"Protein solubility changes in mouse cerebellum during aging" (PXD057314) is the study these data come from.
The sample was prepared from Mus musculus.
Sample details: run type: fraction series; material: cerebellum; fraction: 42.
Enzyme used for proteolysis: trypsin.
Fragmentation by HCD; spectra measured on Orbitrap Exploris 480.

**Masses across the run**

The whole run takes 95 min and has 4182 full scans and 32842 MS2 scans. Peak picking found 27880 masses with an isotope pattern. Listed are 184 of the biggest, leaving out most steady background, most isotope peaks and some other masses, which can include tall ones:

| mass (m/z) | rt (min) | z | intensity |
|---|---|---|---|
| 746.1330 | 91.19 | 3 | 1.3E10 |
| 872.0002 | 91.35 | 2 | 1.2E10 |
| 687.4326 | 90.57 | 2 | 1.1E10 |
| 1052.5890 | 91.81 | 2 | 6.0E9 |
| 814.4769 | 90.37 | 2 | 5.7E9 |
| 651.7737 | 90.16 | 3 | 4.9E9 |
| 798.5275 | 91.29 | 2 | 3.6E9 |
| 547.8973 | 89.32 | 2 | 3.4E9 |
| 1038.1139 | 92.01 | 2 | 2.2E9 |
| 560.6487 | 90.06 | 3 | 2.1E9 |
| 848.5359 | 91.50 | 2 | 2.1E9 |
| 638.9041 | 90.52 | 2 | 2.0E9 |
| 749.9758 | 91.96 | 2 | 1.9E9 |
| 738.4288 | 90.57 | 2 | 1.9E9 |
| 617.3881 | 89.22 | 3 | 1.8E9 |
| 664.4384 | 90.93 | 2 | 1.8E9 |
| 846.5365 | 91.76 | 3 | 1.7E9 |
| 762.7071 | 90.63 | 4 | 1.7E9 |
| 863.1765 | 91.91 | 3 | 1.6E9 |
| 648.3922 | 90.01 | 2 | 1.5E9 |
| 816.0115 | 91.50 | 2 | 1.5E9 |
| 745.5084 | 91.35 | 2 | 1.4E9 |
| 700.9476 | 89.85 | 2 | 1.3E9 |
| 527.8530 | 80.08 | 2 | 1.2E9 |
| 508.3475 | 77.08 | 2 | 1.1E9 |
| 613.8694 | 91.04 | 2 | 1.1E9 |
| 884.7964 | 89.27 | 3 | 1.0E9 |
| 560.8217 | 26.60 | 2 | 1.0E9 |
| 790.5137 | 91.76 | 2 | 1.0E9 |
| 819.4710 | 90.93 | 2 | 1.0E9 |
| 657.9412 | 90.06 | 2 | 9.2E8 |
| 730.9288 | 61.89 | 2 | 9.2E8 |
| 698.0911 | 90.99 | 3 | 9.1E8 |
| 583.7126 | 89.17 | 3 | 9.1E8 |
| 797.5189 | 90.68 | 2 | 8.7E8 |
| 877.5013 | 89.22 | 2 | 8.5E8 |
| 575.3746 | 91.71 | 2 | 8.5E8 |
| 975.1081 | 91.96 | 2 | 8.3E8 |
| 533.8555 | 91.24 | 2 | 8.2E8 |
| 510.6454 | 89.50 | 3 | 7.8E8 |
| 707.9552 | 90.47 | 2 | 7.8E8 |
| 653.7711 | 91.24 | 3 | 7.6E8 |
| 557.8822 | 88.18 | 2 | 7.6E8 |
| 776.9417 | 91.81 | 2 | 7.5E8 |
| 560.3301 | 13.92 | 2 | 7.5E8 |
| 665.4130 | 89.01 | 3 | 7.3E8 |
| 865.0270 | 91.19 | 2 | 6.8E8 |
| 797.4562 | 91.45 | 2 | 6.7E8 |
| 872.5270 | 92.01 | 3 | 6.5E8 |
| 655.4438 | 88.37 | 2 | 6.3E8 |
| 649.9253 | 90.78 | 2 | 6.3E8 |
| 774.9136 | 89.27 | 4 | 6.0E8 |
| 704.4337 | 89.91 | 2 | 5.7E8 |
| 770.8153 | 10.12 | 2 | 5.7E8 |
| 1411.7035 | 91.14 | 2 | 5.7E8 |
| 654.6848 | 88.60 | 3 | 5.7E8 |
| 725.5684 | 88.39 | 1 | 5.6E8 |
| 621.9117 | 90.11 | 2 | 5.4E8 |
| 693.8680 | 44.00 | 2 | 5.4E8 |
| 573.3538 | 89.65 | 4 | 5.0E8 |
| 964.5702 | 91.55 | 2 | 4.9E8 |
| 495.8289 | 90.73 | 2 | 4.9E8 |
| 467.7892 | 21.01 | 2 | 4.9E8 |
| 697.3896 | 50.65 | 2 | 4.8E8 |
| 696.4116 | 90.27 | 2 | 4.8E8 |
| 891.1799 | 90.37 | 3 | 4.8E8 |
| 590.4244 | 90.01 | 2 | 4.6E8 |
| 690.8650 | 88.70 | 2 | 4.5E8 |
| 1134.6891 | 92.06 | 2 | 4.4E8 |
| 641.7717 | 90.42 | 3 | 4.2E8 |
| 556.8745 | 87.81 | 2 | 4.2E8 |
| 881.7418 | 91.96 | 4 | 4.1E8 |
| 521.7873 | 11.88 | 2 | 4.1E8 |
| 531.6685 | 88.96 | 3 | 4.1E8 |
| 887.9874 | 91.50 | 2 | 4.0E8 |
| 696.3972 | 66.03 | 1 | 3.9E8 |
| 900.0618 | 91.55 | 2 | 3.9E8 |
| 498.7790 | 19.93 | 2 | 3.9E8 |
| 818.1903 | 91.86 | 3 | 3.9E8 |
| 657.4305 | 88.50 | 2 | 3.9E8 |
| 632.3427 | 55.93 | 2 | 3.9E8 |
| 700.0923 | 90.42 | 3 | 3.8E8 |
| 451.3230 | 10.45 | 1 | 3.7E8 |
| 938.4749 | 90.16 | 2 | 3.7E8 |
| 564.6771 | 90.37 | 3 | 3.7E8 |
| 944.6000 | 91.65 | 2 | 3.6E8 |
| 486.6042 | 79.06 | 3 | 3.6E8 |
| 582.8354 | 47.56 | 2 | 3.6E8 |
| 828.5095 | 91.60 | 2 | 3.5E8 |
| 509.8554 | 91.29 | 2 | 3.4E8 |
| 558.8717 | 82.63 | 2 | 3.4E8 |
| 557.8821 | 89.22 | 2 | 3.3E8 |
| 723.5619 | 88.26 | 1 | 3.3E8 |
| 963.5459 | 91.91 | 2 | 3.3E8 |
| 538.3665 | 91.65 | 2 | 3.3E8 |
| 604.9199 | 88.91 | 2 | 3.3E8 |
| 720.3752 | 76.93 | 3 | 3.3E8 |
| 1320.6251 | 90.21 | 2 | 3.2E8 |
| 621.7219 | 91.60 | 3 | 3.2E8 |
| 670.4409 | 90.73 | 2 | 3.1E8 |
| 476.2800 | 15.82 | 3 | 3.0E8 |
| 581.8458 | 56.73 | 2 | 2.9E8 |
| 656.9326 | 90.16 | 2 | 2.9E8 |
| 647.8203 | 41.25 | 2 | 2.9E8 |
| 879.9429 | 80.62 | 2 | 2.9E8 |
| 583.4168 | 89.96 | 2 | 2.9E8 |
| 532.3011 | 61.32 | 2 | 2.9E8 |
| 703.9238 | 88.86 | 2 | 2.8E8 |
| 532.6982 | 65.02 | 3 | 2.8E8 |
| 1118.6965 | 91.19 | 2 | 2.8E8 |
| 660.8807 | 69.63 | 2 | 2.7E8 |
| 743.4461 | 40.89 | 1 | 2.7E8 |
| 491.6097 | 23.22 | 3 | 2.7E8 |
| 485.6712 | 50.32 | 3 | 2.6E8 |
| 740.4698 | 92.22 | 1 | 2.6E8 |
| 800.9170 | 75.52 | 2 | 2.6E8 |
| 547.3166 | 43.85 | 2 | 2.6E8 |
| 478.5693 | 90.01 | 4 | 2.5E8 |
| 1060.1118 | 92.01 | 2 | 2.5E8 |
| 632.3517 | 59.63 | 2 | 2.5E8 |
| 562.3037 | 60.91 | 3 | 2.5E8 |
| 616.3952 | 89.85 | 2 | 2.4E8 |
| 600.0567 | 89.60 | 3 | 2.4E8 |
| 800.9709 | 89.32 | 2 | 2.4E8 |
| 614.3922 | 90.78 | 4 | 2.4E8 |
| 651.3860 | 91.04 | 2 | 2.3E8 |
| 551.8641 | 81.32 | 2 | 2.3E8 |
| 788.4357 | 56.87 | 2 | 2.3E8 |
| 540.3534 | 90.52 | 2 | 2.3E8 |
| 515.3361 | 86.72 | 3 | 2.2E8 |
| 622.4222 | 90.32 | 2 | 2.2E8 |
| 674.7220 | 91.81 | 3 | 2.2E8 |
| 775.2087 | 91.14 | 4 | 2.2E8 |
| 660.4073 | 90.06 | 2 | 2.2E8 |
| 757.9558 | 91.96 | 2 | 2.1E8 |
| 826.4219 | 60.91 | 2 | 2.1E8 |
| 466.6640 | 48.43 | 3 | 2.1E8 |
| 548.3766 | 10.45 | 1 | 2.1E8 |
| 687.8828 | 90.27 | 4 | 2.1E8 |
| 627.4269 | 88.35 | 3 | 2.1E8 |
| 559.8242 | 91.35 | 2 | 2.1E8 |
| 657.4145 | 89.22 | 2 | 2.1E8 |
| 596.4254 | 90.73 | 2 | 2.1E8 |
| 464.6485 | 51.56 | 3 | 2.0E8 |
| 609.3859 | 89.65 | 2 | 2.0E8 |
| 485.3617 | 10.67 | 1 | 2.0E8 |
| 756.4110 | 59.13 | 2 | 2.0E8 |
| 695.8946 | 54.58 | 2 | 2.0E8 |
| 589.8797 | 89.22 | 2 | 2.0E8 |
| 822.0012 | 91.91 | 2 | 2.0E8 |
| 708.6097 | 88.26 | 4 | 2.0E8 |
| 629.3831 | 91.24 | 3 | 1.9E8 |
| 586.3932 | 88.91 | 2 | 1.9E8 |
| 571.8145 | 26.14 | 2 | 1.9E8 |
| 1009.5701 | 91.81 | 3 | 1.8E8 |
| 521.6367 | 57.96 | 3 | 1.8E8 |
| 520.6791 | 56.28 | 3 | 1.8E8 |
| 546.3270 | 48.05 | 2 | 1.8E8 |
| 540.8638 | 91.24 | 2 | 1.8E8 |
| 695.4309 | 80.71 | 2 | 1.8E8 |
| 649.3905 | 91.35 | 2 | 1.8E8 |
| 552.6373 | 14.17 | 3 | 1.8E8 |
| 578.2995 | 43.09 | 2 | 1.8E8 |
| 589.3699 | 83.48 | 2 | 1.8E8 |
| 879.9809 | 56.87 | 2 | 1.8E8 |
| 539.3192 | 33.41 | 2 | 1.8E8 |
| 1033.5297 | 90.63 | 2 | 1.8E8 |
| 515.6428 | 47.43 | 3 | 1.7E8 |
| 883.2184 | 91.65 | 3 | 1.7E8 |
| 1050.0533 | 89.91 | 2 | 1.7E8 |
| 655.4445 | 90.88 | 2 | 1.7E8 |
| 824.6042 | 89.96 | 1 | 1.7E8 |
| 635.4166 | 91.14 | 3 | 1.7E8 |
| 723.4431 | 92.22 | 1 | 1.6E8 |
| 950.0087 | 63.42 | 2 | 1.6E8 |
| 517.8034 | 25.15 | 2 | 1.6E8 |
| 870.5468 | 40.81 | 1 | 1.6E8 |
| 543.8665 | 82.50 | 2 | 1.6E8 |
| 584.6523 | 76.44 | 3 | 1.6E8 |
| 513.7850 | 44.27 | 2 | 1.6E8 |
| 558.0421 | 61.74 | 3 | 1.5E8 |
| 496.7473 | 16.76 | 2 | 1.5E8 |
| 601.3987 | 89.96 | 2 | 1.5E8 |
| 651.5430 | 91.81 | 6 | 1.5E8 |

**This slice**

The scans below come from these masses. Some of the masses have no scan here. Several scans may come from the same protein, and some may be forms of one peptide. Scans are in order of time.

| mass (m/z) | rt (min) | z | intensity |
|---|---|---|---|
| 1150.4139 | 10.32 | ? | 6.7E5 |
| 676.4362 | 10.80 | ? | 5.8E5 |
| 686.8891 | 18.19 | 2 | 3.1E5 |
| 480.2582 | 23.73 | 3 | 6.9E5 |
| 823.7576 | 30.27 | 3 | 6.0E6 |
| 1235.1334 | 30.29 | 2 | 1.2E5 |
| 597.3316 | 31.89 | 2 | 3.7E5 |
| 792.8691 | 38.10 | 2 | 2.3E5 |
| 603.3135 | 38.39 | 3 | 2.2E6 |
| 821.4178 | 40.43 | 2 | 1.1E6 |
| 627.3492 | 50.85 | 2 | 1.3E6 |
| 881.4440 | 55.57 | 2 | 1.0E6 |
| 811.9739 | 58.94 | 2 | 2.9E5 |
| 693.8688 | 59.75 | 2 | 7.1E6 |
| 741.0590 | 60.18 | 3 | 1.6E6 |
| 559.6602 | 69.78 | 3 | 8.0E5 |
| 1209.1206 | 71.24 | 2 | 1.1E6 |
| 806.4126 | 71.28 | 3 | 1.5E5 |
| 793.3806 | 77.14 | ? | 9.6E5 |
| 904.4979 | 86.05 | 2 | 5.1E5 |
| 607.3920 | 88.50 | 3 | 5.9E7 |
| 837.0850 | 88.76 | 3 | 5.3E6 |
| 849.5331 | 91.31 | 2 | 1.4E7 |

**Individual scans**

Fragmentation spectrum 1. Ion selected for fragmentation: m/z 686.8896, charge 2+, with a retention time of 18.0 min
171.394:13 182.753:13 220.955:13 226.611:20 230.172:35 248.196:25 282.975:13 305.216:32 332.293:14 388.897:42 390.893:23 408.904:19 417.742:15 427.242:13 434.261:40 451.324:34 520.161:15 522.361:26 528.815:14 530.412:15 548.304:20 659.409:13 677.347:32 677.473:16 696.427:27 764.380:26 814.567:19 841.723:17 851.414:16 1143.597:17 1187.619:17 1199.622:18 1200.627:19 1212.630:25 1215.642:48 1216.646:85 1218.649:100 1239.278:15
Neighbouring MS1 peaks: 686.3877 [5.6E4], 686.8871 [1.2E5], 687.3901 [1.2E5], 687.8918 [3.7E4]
Annotation: y1 +K[TMTpro] (451.324); y2 +A (522.361); y4 +SS (696.427); b1 +[TMTpro]-E (434.261); b2 +N (548.304); b3 +E (677.347); b4 +S (764.380); b5 +S (851.414); tag ion (305.216)
Top candidate: [TMTpro]-ENESSAK[TMTpro]
Reliability: near certain, 99%

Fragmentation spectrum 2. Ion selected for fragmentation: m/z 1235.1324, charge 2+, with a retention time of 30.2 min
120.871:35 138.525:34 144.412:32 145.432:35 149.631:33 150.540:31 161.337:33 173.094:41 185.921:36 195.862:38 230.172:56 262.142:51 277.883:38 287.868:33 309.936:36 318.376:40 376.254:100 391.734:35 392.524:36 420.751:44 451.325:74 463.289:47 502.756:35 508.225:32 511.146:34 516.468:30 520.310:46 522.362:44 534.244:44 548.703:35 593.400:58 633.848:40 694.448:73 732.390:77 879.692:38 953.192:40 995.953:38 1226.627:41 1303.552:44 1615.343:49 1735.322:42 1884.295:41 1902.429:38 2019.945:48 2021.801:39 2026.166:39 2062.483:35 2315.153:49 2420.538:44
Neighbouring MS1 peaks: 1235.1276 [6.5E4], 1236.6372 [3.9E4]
Annotation: y1 +K[TMTpro] (451.325); y2 +A (522.362); y3 +A (593.400); y4 +T (694.448); b1 +[TMTpro]-A (376.254); b2 +S (463.289); b3 +G (520.310); b5 +PD (732.390); parent-NH3 2+ (1226.627)
Top candidate: [TMTpro]-ASGPDSENSETSTHATAAK[TMTpro]
Reliability: very likely, 90%

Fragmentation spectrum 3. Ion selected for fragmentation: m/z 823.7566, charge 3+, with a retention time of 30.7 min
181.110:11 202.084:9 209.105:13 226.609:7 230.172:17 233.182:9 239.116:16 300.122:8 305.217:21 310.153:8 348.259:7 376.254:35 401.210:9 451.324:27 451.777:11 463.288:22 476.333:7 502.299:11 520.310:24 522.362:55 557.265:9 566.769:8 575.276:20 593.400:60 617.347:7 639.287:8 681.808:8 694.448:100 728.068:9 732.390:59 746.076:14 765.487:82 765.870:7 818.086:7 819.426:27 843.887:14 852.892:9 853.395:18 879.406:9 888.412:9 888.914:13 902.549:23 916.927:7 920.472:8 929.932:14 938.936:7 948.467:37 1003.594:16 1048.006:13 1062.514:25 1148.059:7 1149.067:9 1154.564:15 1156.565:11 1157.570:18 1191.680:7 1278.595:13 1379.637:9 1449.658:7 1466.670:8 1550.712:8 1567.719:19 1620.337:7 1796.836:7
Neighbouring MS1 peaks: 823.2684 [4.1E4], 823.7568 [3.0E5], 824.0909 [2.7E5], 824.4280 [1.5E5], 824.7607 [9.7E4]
The same neutral mass as scan 2, at another charge and at about the same time. Recurring here: that scan's b1, b2, b3, b5, y1, y2, y3 and y4.
Annotation: y1 +K[TMTpro] (451.324); y2 +A (522.362); y3 +A (593.400); y4 +T (694.448); y5 +A (765.487); y6 +H (902.549); y6 2+ (451.777); y7 +T (1003.594); y7 2+ (502.299); y9 +TS (1191.680); b1 +[TMTpro]-A (376.254); b2 +S (463.288); b3 +G (520.310); b5 +PD (732.390); b6 +S (819.426); b7 +E (948.467); b8 +N (1062.514); b10 +SE (1278.595); b11 +T (1379.637); b12 +S (1466.670); b13 +T (1567.719); b14 2+ +H (852.892); b15 2+ +A (888.412); b16 2+ +T (938.936); b14-H2O 2+ (843.887); b15-H2O 2+ (879.406); b16-H2O 2+ (929.932); a1 (348.259); a7 (920.472); parent-NH3 3+ (818.086); HA-CO internal (181.110); NS internal (202.084); HA internal (209.105); TH internal (239.116); PDS internal (300.122); THA internal (310.153); tag ion (305.217); b14 2+ isotope (853.395); b15 2+ isotope (888.914)
Top candidate: [TMTpro]-ASGPDSENSETSTHATAAK[TMTpro]
Reliability: near certain, 99%

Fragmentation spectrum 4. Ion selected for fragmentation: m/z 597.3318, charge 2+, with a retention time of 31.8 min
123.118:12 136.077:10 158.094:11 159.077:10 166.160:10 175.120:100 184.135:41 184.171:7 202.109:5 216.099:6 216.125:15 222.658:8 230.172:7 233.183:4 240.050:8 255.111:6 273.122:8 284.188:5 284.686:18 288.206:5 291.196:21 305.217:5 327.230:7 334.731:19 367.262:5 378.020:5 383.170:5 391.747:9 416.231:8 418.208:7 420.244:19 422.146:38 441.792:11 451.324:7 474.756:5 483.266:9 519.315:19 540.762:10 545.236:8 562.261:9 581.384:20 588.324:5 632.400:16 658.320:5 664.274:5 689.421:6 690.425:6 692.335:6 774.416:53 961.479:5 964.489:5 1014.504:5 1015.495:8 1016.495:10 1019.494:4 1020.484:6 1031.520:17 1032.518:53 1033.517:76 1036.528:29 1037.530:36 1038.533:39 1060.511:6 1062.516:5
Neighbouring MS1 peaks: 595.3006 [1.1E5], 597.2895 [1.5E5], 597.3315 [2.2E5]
Annotation: y1 +R (175.120); y3 +QD (418.208); y5 +GS (562.261); y7 +VI (774.416); b1 +[TMTpro]-D (420.244); b2 +V (519.315); b3 +I (632.400); b4 +G (689.421); y1-NH3 (158.094); y2-NH3 (273.122); y5-NH3 (545.236); y6-NH3 (658.320); parent-H2O 2+ (588.324); tag ion (305.217)
Top candidate: [TMTpro]-DVIGSQDR
Reliability: near certain, 99%

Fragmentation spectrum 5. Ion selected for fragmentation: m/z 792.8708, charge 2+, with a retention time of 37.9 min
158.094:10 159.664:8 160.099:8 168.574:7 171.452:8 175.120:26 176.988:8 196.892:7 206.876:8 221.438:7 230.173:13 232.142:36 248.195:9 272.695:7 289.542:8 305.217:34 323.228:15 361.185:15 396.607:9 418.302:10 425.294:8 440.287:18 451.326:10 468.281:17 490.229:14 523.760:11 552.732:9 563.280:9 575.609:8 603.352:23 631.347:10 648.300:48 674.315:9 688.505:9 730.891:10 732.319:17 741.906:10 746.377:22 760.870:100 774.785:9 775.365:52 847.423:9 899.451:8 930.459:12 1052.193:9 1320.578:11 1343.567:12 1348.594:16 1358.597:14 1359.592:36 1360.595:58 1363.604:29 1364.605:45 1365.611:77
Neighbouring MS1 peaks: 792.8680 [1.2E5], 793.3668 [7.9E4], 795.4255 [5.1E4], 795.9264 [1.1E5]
Annotation: y1 +R (175.120); y2 +G (232.142); y3 +E (361.185); y4 +E (490.229); b1 +[TMTpro]-Y (468.281); b2 +Y (631.347); b3 +D (746.377); b4 +T (847.423); y1-NH3 (158.094); y6-CH4SO (674.315); y7-CH4SO (775.365); b5-CH4SO (930.459); a1 (440.287); a2 (603.352); parent-CH4SO 2+ (760.870); tag ion (305.217)
Top candidate: [TMTpro]-YYDTM[Oxidation]TEEGR
Reliability: near certain, 99%

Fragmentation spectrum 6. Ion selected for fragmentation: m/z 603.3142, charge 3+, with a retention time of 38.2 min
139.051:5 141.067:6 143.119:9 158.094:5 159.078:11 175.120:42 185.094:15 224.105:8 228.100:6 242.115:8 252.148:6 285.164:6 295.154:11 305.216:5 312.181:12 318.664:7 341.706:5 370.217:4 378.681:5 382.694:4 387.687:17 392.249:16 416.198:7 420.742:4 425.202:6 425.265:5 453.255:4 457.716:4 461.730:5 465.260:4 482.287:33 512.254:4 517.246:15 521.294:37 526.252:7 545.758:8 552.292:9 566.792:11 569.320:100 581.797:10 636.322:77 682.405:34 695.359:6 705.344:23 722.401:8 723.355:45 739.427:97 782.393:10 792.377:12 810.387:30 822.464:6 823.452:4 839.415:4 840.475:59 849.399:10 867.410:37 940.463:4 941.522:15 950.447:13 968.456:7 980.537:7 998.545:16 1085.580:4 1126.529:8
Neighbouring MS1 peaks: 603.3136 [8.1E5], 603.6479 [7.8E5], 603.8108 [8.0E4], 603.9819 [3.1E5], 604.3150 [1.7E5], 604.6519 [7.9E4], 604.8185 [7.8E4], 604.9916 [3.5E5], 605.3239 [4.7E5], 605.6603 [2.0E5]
Annotation: y1 +R (175.120); y2 +H (312.181); y3 +L (425.265); y4 +G (482.287); y5 +S (569.320); y5 2+ (285.164); y6 +L (682.405); y6 2+ (341.706); y7 +G (739.427); y7 2+ (370.217); y8 +T (840.475); y8 2+ (420.742); y9 +T (941.522); y10 +G (998.545); y11 +S (1085.580); b1 +[TMTpro]-S (392.249); b2 +E (521.294); b3 +D (636.322); b4 +S (723.355); b5 +S (810.387); b6 +G (867.410); b7 +T (968.456); b9 +TG (1126.529); y1-NH3 (158.094); y2-NH3 (295.154); y4-NH3 (465.260); y5-NH3 (552.292); y7-NH3 (722.401); y8-H2O (822.464); y8-NH3 (823.452); y10-H2O (980.537); b4-H2O (705.344); b5-H2O (792.377); b6-H2O (849.399); b7-H2O (950.447); a4 (695.359); a5 (782.393); a6 (839.415); a7 (940.463); GT-H2O internal (141.067); GT internal (159.078); tag ion (305.216)
Top candidate: [TMTpro]-SEDSSGTTGLSGLHR
Reliability: near certain, 99%

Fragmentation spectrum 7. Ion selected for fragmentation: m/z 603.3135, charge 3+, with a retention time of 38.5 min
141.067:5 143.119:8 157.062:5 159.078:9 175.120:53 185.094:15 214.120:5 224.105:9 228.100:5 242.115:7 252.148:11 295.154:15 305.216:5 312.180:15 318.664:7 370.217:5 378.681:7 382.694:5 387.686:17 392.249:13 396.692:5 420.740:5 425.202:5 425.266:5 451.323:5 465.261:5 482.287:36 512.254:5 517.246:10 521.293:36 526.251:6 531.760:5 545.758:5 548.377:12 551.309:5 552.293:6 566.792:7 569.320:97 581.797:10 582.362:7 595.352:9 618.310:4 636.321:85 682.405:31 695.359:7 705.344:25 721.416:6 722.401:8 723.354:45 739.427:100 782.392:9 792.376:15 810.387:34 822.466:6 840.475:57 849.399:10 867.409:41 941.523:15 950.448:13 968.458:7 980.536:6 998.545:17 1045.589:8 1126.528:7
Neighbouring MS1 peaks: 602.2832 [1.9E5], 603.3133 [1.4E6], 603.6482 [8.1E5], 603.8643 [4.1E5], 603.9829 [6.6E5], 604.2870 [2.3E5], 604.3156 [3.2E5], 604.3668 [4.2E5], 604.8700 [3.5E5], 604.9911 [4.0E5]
Same precursor as scan 6 and at about the same time. The peaks in common include scan 6's y5, y6, y7, y7 2+, y8, y8 2+, y9 and y10.
Annotation: y1 +R (175.120); y2 +H (312.180); y3 +L (425.266); y4 +G (482.287); y5 +S (569.320); y6 +L (682.405); y7 +G (739.427); y7 2+ (370.217); y8 +T (840.475); y8 2+ (420.740); y9 +T (941.523); y10 +G (998.545); b1 +[TMTpro]-S (392.249); b2 +E (521.293); b3 +D (636.321); b4 +S (723.354); b5 +S (810.387); b6 +G (867.409); b7 +T (968.458); b9 +TG (1126.528); y2-NH3 (295.154); y4-NH3 (465.261); y5-H2O (551.309); y5-NH3 (552.293); y7-H2O (721.416); y7-NH3 (722.401); y8-H2O (822.466); y10-H2O (980.536); b3-H2O (618.310); b4-H2O (705.344); b5-H2O (792.376); b6-H2O (849.399); b7-H2O (950.448); a4 (695.359); a5 (782.392); GT-H2O internal (141.067); GT internal (159.078); tag ion (305.216)
Top candidate: [TMTpro]-SEDSSGTTGLSGLHR
Reliability: near certain, 99%

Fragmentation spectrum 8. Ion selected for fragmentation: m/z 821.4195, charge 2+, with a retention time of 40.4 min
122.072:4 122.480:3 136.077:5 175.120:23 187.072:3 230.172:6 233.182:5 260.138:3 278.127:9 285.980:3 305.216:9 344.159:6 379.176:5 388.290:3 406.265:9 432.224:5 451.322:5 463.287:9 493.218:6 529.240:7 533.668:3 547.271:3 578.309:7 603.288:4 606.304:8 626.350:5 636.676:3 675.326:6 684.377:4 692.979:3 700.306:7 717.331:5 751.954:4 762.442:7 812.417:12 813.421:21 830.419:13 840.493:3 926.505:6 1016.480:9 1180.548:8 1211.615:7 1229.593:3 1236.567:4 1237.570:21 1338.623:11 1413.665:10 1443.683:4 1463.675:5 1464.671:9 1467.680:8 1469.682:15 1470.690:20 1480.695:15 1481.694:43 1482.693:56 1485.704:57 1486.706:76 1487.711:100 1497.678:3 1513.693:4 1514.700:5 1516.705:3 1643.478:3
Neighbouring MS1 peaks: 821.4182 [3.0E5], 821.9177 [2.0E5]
Annotation: y1 +R (175.120); y4 +AGE (432.224); y6 +GN (603.288); y7 +N (717.331); y8 +I (830.419); y10 +GE (1016.480); y12 +GY (1236.567); b1 +[TMTpro]-T (406.265); b2 +G (463.287); b3 +Y (626.350); b5 +GE (812.417); y3-NH3 (344.159); y5-NH3 (529.240); y7-NH3 (700.306); Y immonium (136.077); tag ion (305.216)
Top candidate: [TMTpro]-TGYGEINGNAGER
Reliability: near certain, 99%

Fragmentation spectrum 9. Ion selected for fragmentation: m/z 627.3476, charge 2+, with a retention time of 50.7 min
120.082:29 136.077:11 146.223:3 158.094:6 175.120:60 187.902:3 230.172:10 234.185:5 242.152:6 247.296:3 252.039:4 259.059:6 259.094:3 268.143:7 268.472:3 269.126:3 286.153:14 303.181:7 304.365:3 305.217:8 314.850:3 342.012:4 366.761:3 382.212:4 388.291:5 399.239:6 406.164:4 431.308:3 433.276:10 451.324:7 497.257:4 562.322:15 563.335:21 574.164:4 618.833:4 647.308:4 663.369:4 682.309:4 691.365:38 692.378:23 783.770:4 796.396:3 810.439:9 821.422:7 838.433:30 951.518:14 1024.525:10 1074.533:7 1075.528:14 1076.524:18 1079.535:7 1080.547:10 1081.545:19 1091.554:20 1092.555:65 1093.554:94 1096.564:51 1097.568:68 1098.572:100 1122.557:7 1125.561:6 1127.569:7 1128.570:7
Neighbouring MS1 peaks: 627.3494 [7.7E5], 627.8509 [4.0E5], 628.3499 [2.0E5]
Annotation: y1 +R (175.120); y2 +Q (303.181); y4 +FL (563.335); y5 +E (692.378); y6 +E (821.422); b1 +[TMTpro]-Q (433.276); b2 +E (562.322); b3 +E (691.365); b4 +F (838.433); b5 +L (951.518); y1-NH3 (158.094); y2-NH3 (286.153); y3-NH3 (399.239); a3 (663.369); a4 (810.439); parent-NH3 2+ (618.833); EEF internal (406.164); F immonium (120.082); tag ion (305.217)
Top candidate: [TMTpro]-QEEFLQR
Reliability: near certain, 99%

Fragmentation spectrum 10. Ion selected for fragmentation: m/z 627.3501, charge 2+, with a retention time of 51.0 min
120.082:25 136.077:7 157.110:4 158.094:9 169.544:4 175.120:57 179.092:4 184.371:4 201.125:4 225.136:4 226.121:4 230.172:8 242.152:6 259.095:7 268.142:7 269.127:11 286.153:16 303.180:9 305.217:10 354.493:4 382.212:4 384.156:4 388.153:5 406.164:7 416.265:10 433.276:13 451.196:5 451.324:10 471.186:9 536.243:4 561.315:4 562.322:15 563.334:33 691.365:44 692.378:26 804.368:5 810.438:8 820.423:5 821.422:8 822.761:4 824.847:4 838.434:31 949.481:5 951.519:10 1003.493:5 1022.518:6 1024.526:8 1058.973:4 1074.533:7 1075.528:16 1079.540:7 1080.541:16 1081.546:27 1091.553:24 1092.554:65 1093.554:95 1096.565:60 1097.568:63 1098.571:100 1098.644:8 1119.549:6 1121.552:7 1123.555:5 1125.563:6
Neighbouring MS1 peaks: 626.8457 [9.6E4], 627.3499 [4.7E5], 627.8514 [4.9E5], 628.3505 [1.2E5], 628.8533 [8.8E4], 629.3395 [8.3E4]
The same precursor as scan 9 and at about the same time. Recurring here: scan 9's b3, b4, b5, y1, y2, y4, y5 and y6.
Annotation: y1 +R (175.120); y2 +Q (303.180); y3 +L (416.265); y4 +F (563.334); y5 +E (692.378); y6 +E (821.422); b1 +[TMTpro]-Q (433.276); b2 +E (562.322); b3 +E (691.365); b4 +F (838.434); b5 +L (951.519); y1-H2O (157.110); y1-NH3 (158.094); y2-NH3 (286.153); b4-H2O (820.423); a4 (810.438); EEF-H2O internal (388.153); EEF internal (406.164); F immonium (120.082); tag ion (305.217)
Top candidate: [TMTpro]-QEEFLQR
Reliability: near certain, 99%

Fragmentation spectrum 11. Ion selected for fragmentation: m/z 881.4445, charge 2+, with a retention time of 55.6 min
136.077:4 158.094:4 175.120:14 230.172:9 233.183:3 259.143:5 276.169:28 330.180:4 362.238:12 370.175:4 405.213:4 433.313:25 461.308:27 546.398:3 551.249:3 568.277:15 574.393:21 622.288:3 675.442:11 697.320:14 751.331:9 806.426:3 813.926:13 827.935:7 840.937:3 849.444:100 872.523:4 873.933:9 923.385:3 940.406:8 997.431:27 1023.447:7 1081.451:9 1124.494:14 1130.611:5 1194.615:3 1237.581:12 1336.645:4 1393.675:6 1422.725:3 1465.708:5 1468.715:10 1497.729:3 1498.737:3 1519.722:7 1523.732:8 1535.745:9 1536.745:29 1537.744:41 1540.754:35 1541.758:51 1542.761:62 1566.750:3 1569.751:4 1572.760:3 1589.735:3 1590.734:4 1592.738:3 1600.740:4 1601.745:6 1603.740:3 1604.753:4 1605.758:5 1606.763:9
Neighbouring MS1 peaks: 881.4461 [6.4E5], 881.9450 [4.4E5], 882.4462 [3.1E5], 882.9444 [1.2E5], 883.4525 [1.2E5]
Annotation: y1 +R (175.120); y2 +T (276.169); y3 +E (405.213); y4 +Y (568.277); y5 +E (697.320); y7 +NE (940.406); b1 +[TMTpro]-G (362.238); b2 +V (461.308); b3 +I (574.393); b4 +T (675.442); b8 (1194.615); y1-NH3 (158.094); y2-NH3 (259.143); y4-NH3 (551.249); y7-NH3 (923.385); y8-CH4SO (1023.447); y9-CH4SO (1124.494); y10-CH4SO (1237.581); y11-CH4SO (1336.645); b6-CH4SO (872.523); b8-CH4SO (1130.611); b10-CH4SO (1422.725); b10-H2O (1468.715); b11-H2O (1569.751); a2 (433.313); a3 (546.398); parent-CH4SO 2+ (849.444); Y immonium (136.077)
Top candidate: [TMTpro]-GVITM[Oxidation]NEEYETR
Reliability: near certain, 99%

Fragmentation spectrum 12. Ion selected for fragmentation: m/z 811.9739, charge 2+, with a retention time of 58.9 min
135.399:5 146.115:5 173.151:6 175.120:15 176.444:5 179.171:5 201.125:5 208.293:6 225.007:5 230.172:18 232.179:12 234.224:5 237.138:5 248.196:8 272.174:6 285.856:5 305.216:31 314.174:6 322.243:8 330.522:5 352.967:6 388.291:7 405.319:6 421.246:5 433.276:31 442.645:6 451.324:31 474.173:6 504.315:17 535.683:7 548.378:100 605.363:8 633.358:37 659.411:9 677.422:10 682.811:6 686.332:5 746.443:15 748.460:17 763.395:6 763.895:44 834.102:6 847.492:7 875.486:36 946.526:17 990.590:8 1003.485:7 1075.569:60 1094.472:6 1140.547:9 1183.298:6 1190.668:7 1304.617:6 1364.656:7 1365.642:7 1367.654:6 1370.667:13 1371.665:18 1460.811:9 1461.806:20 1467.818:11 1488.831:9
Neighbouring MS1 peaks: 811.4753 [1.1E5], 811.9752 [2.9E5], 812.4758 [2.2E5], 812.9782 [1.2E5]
Annotation: y1 +K[TMTpro] (451.324); y2 +P (548.378); y3 +E (677.422); y4 +A (748.460); y6 +LE (990.590); y8 +AE (1190.668); b1 +[TMTpro]-Q (433.276); b2 +A (504.315); b3 +E (633.358); b4 +L (746.443); b5 +E (875.486); b6 +A (946.526); b7 +E (1075.569); y3-H2O (659.411); a3 (605.363); a5 (847.492); AEL internal (314.174); tag ion (305.216)
Top candidate: [TMTpro]-QAELEAEPK[TMTpro]
Reliability: near certain, 99%

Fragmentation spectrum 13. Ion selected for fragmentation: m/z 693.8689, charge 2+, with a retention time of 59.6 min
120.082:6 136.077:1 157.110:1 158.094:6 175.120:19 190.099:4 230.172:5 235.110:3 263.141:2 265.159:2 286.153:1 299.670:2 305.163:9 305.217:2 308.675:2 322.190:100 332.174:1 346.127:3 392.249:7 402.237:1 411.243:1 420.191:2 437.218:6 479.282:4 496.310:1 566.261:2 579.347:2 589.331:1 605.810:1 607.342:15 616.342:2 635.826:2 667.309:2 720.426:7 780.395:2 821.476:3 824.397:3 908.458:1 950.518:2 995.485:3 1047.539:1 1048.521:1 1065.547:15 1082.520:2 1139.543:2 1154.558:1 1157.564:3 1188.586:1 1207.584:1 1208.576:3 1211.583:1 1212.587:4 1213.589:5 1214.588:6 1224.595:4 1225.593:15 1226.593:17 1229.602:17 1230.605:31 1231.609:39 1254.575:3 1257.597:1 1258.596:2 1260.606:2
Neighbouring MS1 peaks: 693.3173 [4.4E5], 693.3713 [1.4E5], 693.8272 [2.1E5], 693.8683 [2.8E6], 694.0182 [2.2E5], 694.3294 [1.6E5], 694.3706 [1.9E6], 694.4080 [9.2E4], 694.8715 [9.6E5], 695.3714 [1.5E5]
Annotation: y1 +R (175.120); y2 +F (322.190); y3 +D (437.218); y4 +E (566.261); y5 +T (667.309); y6 +I (780.395); y7 +Q (908.458); y8 +S (995.485); b1 +[TMTpro]-S (392.249); b2 +S (479.282); b3 +Q (607.342); b4 +I (720.426); b5 +T (821.476); b6 +E (950.518); b7 +D (1065.547); y1-H2O (157.110); y1-NH3 (158.094); y2-NH3 (305.163); y3-NH3 (420.191); b3-H2O (589.331); b7-H2O (1047.539); b7-NH3 (1048.521); a3 (579.347); TED internal (346.127); F immonium (120.082); tag ion (305.217)
Top candidate: [TMTpro]-SSQITEDFR
Reliability: near certain, 99%

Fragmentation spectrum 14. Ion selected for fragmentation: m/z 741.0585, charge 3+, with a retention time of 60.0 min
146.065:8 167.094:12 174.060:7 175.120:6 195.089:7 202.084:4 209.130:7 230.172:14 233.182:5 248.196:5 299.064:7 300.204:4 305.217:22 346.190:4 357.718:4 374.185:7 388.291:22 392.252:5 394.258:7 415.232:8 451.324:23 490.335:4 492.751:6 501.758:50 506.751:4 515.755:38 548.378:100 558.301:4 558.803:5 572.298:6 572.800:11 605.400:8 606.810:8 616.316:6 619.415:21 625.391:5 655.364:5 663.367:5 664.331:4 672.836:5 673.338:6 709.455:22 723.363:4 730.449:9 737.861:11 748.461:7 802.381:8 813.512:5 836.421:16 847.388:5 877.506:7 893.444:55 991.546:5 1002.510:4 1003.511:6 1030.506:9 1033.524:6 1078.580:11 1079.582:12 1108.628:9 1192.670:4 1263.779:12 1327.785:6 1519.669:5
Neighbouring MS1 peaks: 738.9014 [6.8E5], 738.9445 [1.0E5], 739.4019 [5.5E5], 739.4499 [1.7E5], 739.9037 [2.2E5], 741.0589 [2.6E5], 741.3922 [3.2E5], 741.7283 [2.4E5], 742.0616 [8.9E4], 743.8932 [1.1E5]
Annotation: y1 +K[TMTpro] (451.324); y2 +P (548.378); y3 +A (619.415); y4 +E (748.461); y5 +E (877.506); y6 +N (991.546); y7 +S (1078.580); b1 +[Acetyl]-M (174.060); b4 +DDK[TMTpro] (836.421); b5 +G (893.444); b6 +H (1030.506); b6 2+ (515.755); b7 2+ +L (572.298); b9 2+ +SN (672.836); y4-H2O (730.449); b6-H2O 2+ (506.751); b8-H2O 2+ (606.810); a1 (146.065); a6 (1002.510); GH-CO internal (167.094); GH internal (195.089); SN internal (202.084); K[TMTpro]G internal (490.335); DDK[TMTpro] internal (663.367); tag ion (305.217); b9 2+ isotope (673.338); y7 isotope (1079.582)
Top candidate: [Acetyl]-MDDK[TMTpro]GHLSNEEAPK[TMTpro]
Reliability: near certain, 99%

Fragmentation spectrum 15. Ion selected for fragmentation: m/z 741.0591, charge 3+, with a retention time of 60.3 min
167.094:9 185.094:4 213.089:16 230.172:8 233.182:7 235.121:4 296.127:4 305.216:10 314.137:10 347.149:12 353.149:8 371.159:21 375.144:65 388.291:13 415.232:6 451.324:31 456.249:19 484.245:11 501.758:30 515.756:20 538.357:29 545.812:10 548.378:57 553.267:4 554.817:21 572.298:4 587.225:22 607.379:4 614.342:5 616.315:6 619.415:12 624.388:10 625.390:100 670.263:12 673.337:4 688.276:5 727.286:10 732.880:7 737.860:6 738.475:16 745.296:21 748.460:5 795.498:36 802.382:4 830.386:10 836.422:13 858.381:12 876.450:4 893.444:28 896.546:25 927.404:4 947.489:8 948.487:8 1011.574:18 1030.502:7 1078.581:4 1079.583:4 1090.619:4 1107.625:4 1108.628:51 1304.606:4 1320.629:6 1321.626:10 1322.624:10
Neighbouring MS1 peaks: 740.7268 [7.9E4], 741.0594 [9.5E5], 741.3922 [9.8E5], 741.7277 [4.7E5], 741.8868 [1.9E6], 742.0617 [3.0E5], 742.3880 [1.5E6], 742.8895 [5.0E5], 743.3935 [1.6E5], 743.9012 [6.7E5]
The same precursor as scan 14 and at about the same time. Shared peaks include that scan's b6, b6 2+, b7 2+, y1, y2, y3, y4 and y7.
Annotation: y1 +K[TMTpro] (451.324); y2 +P (548.378); y3 +A (619.415); y4 +E (748.460); y7 +SNE (1078.581); b4 (836.422); b5 +G (893.444); b6 +H (1030.502); b6 2+ (515.756); b7 2+ +L (572.298); tag ion (305.216); y7 isotope (1079.583)
Top candidate: [Acetyl]-MDDK[TMTpro]GHLSNEEAPK[TMTpro]
Reliability: near certain, 99%

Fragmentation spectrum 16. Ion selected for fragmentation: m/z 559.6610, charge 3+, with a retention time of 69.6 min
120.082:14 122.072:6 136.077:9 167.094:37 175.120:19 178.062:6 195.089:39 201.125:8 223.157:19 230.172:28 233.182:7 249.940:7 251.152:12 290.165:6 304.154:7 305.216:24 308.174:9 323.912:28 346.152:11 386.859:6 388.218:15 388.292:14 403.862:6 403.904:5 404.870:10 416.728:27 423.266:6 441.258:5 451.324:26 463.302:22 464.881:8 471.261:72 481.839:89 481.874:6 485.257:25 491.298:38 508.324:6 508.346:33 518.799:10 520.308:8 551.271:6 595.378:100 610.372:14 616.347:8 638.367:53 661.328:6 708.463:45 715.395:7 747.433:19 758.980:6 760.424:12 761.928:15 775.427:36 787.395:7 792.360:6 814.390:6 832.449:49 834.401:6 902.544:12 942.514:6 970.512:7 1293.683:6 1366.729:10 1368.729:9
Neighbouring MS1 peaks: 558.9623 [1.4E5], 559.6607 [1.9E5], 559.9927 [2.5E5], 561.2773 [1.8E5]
Annotation: y1 +K[TMTpro] (451.324); y2 +G (508.346); y3 +S (595.378); y4 +L (708.463); y5 2+ +H (423.266); y6 +G (902.544); y7 2+ +H (520.308); b1 +[TMTpro]-W (491.298); b2 +F (638.367); b3 +H (775.427); b3 2+ (388.218); b4 +G (832.449); b4 2+ (416.728); b5 2+ +H (485.257); a1 (463.302); a2 (610.372); a3 (747.433); HG-CO internal (167.094); HG internal (195.089); LS internal (201.125); HL-CO internal (223.157); HL internal (251.152); GHL internal (308.174); F immonium (120.082); tag ion (305.216)
Top candidate: [TMTpro]-WFHGHLSGK[TMTpro]
Reliability: near certain, 99%

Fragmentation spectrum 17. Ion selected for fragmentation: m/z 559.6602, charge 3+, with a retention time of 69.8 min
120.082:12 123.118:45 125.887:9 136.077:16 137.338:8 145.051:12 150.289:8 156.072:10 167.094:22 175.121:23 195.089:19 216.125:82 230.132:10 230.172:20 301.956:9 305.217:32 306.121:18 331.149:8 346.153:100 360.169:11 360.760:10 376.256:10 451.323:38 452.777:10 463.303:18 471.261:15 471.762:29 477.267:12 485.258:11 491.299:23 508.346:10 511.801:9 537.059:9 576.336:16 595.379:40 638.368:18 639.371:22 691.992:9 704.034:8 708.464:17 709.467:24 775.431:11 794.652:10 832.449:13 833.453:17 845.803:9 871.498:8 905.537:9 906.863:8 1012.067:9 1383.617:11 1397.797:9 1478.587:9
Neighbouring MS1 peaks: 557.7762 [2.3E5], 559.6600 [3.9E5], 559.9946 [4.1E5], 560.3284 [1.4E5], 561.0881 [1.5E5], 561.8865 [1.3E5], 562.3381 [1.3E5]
The same precursor as scan 16 and at about the same time. Recurring here: scan 16's b2, b3, b4, b5 2+, y1, y2, y3 and y4.
Annotation: y1 +K[TMTpro] (451.323); y2 +G (508.346); y3 +S (595.379); y4 +L (708.464); b1 +[TMTpro]-W (491.299); b2 +F (638.368); b3 +H (775.431); b4 +G (832.449); b5 2+ +H (485.258); a1 (463.303); F immonium (120.082); tag ion (305.217)
Top candidate: [TMTpro]-WFHGHLSGK[TMTpro]
Reliability: near certain, 99%

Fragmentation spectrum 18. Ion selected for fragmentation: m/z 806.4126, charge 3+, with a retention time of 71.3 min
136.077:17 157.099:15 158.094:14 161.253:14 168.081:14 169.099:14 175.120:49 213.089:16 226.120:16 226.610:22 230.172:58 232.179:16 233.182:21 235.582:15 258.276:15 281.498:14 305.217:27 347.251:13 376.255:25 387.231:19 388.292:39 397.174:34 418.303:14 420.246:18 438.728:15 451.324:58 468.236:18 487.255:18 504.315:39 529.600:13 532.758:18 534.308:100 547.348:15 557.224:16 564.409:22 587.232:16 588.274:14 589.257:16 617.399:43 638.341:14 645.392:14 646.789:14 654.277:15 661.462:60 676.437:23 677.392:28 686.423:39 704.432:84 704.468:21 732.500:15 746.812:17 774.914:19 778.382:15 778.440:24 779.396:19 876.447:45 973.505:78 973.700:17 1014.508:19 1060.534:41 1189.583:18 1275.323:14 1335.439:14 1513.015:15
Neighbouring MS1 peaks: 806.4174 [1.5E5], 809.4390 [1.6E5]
Annotation: y1 +R (175.120); y7 (779.396); y8 +P (876.447); y8 2+ (438.728); y9 +P (973.505); y9 2+ (487.255); y10 +S (1060.534); y11 +E (1189.583); b1 +[TMTpro]-A (376.255); b2 +Q (504.315); b3 +L (617.399); b4 +S (704.432); y1-NH3 (158.094); b4-H2O (686.423); a4 (676.437); PPSD internal (397.174); PSDQE internal (557.224); PPSDQE internal (654.277); tag ion (305.217)
Top candidate: [TMTpro]-AQLSPPSDQESPPSSETSIR
Reliability: near certain, 99%

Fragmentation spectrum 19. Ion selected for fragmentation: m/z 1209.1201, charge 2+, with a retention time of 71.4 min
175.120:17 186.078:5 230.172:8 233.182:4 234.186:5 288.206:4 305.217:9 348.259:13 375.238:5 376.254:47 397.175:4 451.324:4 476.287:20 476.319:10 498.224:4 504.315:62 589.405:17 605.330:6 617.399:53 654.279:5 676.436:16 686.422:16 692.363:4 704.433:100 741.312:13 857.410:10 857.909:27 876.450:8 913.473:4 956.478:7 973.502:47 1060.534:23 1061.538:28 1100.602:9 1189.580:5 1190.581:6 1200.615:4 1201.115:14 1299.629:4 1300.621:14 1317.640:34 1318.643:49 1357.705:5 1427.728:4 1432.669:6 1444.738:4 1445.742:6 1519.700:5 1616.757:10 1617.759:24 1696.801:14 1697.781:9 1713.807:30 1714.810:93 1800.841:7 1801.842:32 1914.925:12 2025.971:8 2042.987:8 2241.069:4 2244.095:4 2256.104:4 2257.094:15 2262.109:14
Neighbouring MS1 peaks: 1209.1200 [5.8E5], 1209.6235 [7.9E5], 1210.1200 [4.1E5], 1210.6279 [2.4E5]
Same neutral mass as scan 18, at another charge and at about the same time. The peaks in common include scan 18's b2, b3, b4, y1, y8, y9, y10 and y11.
Annotation: y1 +R (175.120); y2 +I (288.206); y3 +S (375.238); y4 +T (476.287); y5 +E (605.330); y6 +S (692.363); y8 +PS (876.450); y9 +P (973.502); y10 +S (1060.534); y11 +E (1189.580); y12 +Q (1317.640); y13 +D (1432.669); y14 +S (1519.700); y15 +P (1616.757); y16 +P (1713.807); y16 2+ (857.410); y17 +S (1800.841); b1 +[TMTpro]-A (376.254); b2 +Q (504.315); b3 +L (617.399); b4 +S (704.433); b8 (1100.602); b10 +QE (1357.705); b11 +S (1444.738); b17 (2042.987); y9-NH3 (956.478); y12-H2O (1299.629); y12-NH3 (1300.621); b4-H2O (686.422); b17-NH3 (2025.971); a1 (348.259); a2 (476.319); a3 (589.405); a4 (676.436); parent-NH3 2+ (1200.615); PPSD internal (397.175); PPSSE internal (498.224); PPSDQE internal (654.279); tag ion (305.217); y10 isotope (1061.538); y11 isotope (1190.581); y12 isotope (1318.643); b11 isotope (1445.742)
Top candidate: [TMTpro]-AQLSPPSDQESPPSSETSIR
Reliability: near certain, 99%

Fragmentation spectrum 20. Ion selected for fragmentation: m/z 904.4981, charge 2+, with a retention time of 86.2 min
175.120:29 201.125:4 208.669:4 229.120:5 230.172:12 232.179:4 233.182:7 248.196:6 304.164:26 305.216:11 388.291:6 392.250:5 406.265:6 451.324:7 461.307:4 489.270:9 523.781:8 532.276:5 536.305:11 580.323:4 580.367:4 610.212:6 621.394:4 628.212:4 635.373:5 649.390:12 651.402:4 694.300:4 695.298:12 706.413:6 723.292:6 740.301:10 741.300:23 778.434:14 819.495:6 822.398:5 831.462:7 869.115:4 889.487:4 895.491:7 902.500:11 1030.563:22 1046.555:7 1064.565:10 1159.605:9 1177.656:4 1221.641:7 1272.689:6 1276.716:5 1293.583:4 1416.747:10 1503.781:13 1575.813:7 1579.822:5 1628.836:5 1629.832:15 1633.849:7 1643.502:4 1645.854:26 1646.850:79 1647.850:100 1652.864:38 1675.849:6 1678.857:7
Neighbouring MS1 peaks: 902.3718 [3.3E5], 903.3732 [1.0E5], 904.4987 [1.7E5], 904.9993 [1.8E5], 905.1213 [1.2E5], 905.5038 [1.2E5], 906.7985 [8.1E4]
Annotation: y1 +R (175.120); y2 +E (304.164); y4 +VE (532.276); y7 +SLV (831.462); y8 +A (902.500); y9 +Q (1030.563); y10 +E (1159.605); y11 +I (1272.689); y13 +GS (1416.747); b1 +[TMTpro]-S (392.250); b3 +GS (536.305); b4 +I (649.390); b5 +E (778.434); b8 +QAS (1064.565); b9 +L (1177.656); b10 +V (1276.716); b8-H2O (1046.555); a4 (621.394); parent-H2O 2+ (895.491); tag ion (305.216)
Top candidate: [TMTpro]-SGSIEQASLVVEER
Reliability: near certain, 99%

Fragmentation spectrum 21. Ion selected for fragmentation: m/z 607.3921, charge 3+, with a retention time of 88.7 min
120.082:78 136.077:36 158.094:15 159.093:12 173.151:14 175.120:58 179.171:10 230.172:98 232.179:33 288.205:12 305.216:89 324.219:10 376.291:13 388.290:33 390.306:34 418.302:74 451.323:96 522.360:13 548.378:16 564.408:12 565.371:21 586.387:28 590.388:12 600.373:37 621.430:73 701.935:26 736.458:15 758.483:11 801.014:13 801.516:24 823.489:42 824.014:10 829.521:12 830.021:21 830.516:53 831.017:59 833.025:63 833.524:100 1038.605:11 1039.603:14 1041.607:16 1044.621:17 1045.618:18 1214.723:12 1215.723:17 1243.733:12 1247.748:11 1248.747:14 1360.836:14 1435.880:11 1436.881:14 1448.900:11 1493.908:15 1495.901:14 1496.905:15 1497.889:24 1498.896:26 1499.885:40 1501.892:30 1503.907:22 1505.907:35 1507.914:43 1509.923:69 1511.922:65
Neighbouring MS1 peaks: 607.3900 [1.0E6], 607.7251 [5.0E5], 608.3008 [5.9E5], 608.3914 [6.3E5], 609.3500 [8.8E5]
Annotation: y1 +K[TMTpro] (451.323); y2 +L (564.408); y3 +G (621.430); y4 +D (736.458); y5 +S (823.489); y7 2+ +FK[TMTpro] (701.935); b1 +[TMTpro]-I (418.302); b2 +F (565.371); b5 2+ +K[TMTpro]SD (600.373); a1 (390.306); F immonium (120.082); tag ion (305.216)
Top candidate: [TMTpro]-IFK[TMTpro]SDGLK[TMTpro]
Reliability: near certain, 99%

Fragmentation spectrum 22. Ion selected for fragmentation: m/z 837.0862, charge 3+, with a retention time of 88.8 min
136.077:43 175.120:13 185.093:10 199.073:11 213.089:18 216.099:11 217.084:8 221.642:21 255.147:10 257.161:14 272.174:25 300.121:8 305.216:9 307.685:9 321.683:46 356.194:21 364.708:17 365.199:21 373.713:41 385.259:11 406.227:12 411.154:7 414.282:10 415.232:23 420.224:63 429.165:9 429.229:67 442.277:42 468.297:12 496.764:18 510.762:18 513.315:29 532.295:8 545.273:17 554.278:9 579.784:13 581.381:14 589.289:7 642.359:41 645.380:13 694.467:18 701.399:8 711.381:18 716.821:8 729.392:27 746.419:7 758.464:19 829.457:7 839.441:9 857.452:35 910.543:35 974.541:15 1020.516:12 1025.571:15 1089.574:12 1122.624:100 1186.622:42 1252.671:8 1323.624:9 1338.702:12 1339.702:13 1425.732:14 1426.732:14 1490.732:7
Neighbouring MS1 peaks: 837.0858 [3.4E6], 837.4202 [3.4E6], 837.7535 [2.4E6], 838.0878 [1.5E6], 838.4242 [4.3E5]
Annotation: y1 +R (175.120); y2 +P (272.174); y3 +L (385.259); y4 +M[Oxidation] (532.295); y5 +L (645.380); y6 +L (758.464); y8 +SE (974.541); y9 +D (1089.574); y10 +P (1186.622); b1 +[TMTpro]-H (442.277); b1 2+ (221.642); b2 +A (513.315); b2 2+ (257.161); b3 +E (642.359); b3 2+ (321.683); b4 +S (729.392); b4 2+ (365.199); b5 +Q (857.452); b5 2+ (429.229); b6 +Y (1020.516); b6 2+ (510.762); b7 2+ +S (554.278); b9 +SE (1323.624); y2-NH3 (255.147); y4-CH4SO (468.297); y5-CH4SO (581.381); y6-CH4SO (694.467); y8-CH4SO (910.543); y9-CH4SO (1025.571); y10-CH4SO (1122.624); y12-CH4SO (1338.702); y13-CH4SO (1425.732); b4-H2O (711.381); b4-H2O 2+ (356.194); b5-H2O (839.441); b5-H2O 2+ (420.224); b7-H2O 2+ (545.273); a1 (414.282); a4 (701.399); a5 (829.457); PD-CO internal (185.093); ES-H2O internal (199.073); PD internal (213.089); SQ internal (216.099); ES internal (217.084); PDS internal (300.121); SEPD internal (429.165); Y immonium (136.077); tag ion (305.216); y12-CH4SO isotope (1339.702); y13-CH4SO isotope (1426.732)
Top candidate: [TMTpro]-HAESQYSSEPDSELLM[Oxidation]LPR
Reliability: near certain, 99%

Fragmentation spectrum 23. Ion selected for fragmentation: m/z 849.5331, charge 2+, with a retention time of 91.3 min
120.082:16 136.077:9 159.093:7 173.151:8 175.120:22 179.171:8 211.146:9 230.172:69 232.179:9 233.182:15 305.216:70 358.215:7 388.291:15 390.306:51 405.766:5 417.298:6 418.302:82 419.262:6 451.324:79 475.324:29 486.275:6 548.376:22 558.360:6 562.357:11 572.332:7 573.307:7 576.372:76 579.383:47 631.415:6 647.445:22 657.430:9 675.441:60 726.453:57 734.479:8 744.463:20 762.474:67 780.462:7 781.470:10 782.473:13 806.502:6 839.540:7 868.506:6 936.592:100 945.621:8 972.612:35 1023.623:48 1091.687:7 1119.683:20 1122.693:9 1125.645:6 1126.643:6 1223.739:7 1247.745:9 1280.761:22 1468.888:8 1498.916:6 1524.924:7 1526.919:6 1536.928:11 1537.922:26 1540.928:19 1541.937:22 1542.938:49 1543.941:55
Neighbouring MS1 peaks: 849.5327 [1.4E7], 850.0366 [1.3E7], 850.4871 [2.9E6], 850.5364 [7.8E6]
Annotation: y1 +K[TMTpro] (451.324); y2 +Q (579.383); y3 +F (726.453); y4 +L (839.540); y5 +P (936.592); y6 +S (1023.623); y7 +V (1122.693); y8 +T (1223.739); y9 +G (1280.761); b1 +[TMTpro]-I (418.302); b2 +G (475.324); b3 +T (576.372); b4 +V (675.441); b5 +S (762.474); b7 +PL (972.612); b8 +F (1119.683); b9 +Q (1247.745); y2-NH3 (562.357); b3-H2O (558.360); b4-H2O (657.430); b5-H2O (744.463); a1 (390.306); a3 (548.376); a4 (647.445); a5 (734.479); a8 (1091.687); PL internal (211.146); PLF internal (358.215); PLFQ internal (486.275); F immonium (120.082); tag ion (305.216)
Top candidate: [TMTpro]-IGTVSPLFQK[TMTpro]
Reliability: near certain, 99%

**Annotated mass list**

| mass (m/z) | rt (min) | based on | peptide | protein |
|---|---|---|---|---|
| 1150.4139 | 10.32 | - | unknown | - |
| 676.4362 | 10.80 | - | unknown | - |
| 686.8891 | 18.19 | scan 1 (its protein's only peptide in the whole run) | [TMTpro]-ENESSAK[TMTpro] | Bltp1 (rests on one peptide) |
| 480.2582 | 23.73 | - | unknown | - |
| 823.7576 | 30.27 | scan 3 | [TMTpro]-ASGPDSENSETSTHATAAK[TMTpro] | Ppp1r12b |
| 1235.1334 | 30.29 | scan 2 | [TMTpro]-ASGPDSENSETSTHATAAK[TMTpro] | Ppp1r12b |
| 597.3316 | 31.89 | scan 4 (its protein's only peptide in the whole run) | [TMTpro]-DVIGSQDR | Usp54 (rests on one peptide) |
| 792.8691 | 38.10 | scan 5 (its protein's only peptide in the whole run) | [TMTpro]-YYDTM[Oxidation]TEEGR | Slc24a2 (rests on one peptide) |
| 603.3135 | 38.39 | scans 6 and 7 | [TMTpro]-SEDSSGTTGLSGLHR | Pbrm1 |
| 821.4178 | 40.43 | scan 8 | [TMTpro]-TGYGEINGNAGER | Nufip2 |
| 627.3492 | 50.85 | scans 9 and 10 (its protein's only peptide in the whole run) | [TMTpro]-QEEFLQR | Myg1 (or a close relative) (rests on one peptide) |
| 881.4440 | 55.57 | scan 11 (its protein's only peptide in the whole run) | [TMTpro]-GVITM[Oxidation]NEEYETR | Ptpmt1 (rests on one peptide) |
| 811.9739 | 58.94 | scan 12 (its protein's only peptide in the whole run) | [TMTpro]-QAELEAEPK[TMTpro] | Zfp236 (rests on one peptide) |
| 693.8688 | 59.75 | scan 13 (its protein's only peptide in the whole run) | [TMTpro]-SSQITEDFR | Fads2 (rests on one peptide) |
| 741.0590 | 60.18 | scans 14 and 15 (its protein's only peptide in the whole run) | [Acetyl]-MDDK[TMTpro]GHLSNEEAPK[TMTpro] | Dido1 (rests on one peptide) |
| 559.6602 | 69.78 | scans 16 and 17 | [TMTpro]-WFHGHLSGK[TMTpro] | Ptpn11 |
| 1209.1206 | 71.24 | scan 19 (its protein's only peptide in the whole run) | [TMTpro]-AQLSPPSDQESPPSSETSIR | Clcn2 (rests on one peptide) |
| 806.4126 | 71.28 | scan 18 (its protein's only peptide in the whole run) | [TMTpro]-AQLSPPSDQESPPSSETSIR | Clcn2 (rests on one peptide) |
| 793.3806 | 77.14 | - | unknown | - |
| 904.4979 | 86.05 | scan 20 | [TMTpro]-SGSIEQASLVVEER | Rims1 |
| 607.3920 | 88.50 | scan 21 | [TMTpro]-IFK[TMTpro]SDGLK[TMTpro] | Slc25a4 |
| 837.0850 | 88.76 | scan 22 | [TMTpro]-HAESQYSSEPDSELLM[Oxidation]LPR | Rims1 |
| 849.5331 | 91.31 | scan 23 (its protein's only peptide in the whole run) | [TMTpro]-IGTVSPLFQK[TMTpro] | Mars1 (rests on one peptide) |

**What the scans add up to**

- Scans 20 and 22: 2 peptides of Regulating synaptic membrane exocytosis protein 1 (Rims1, Q99NE5). These scans cover residues 842-860 and 1049-1062 of its 1463 residues.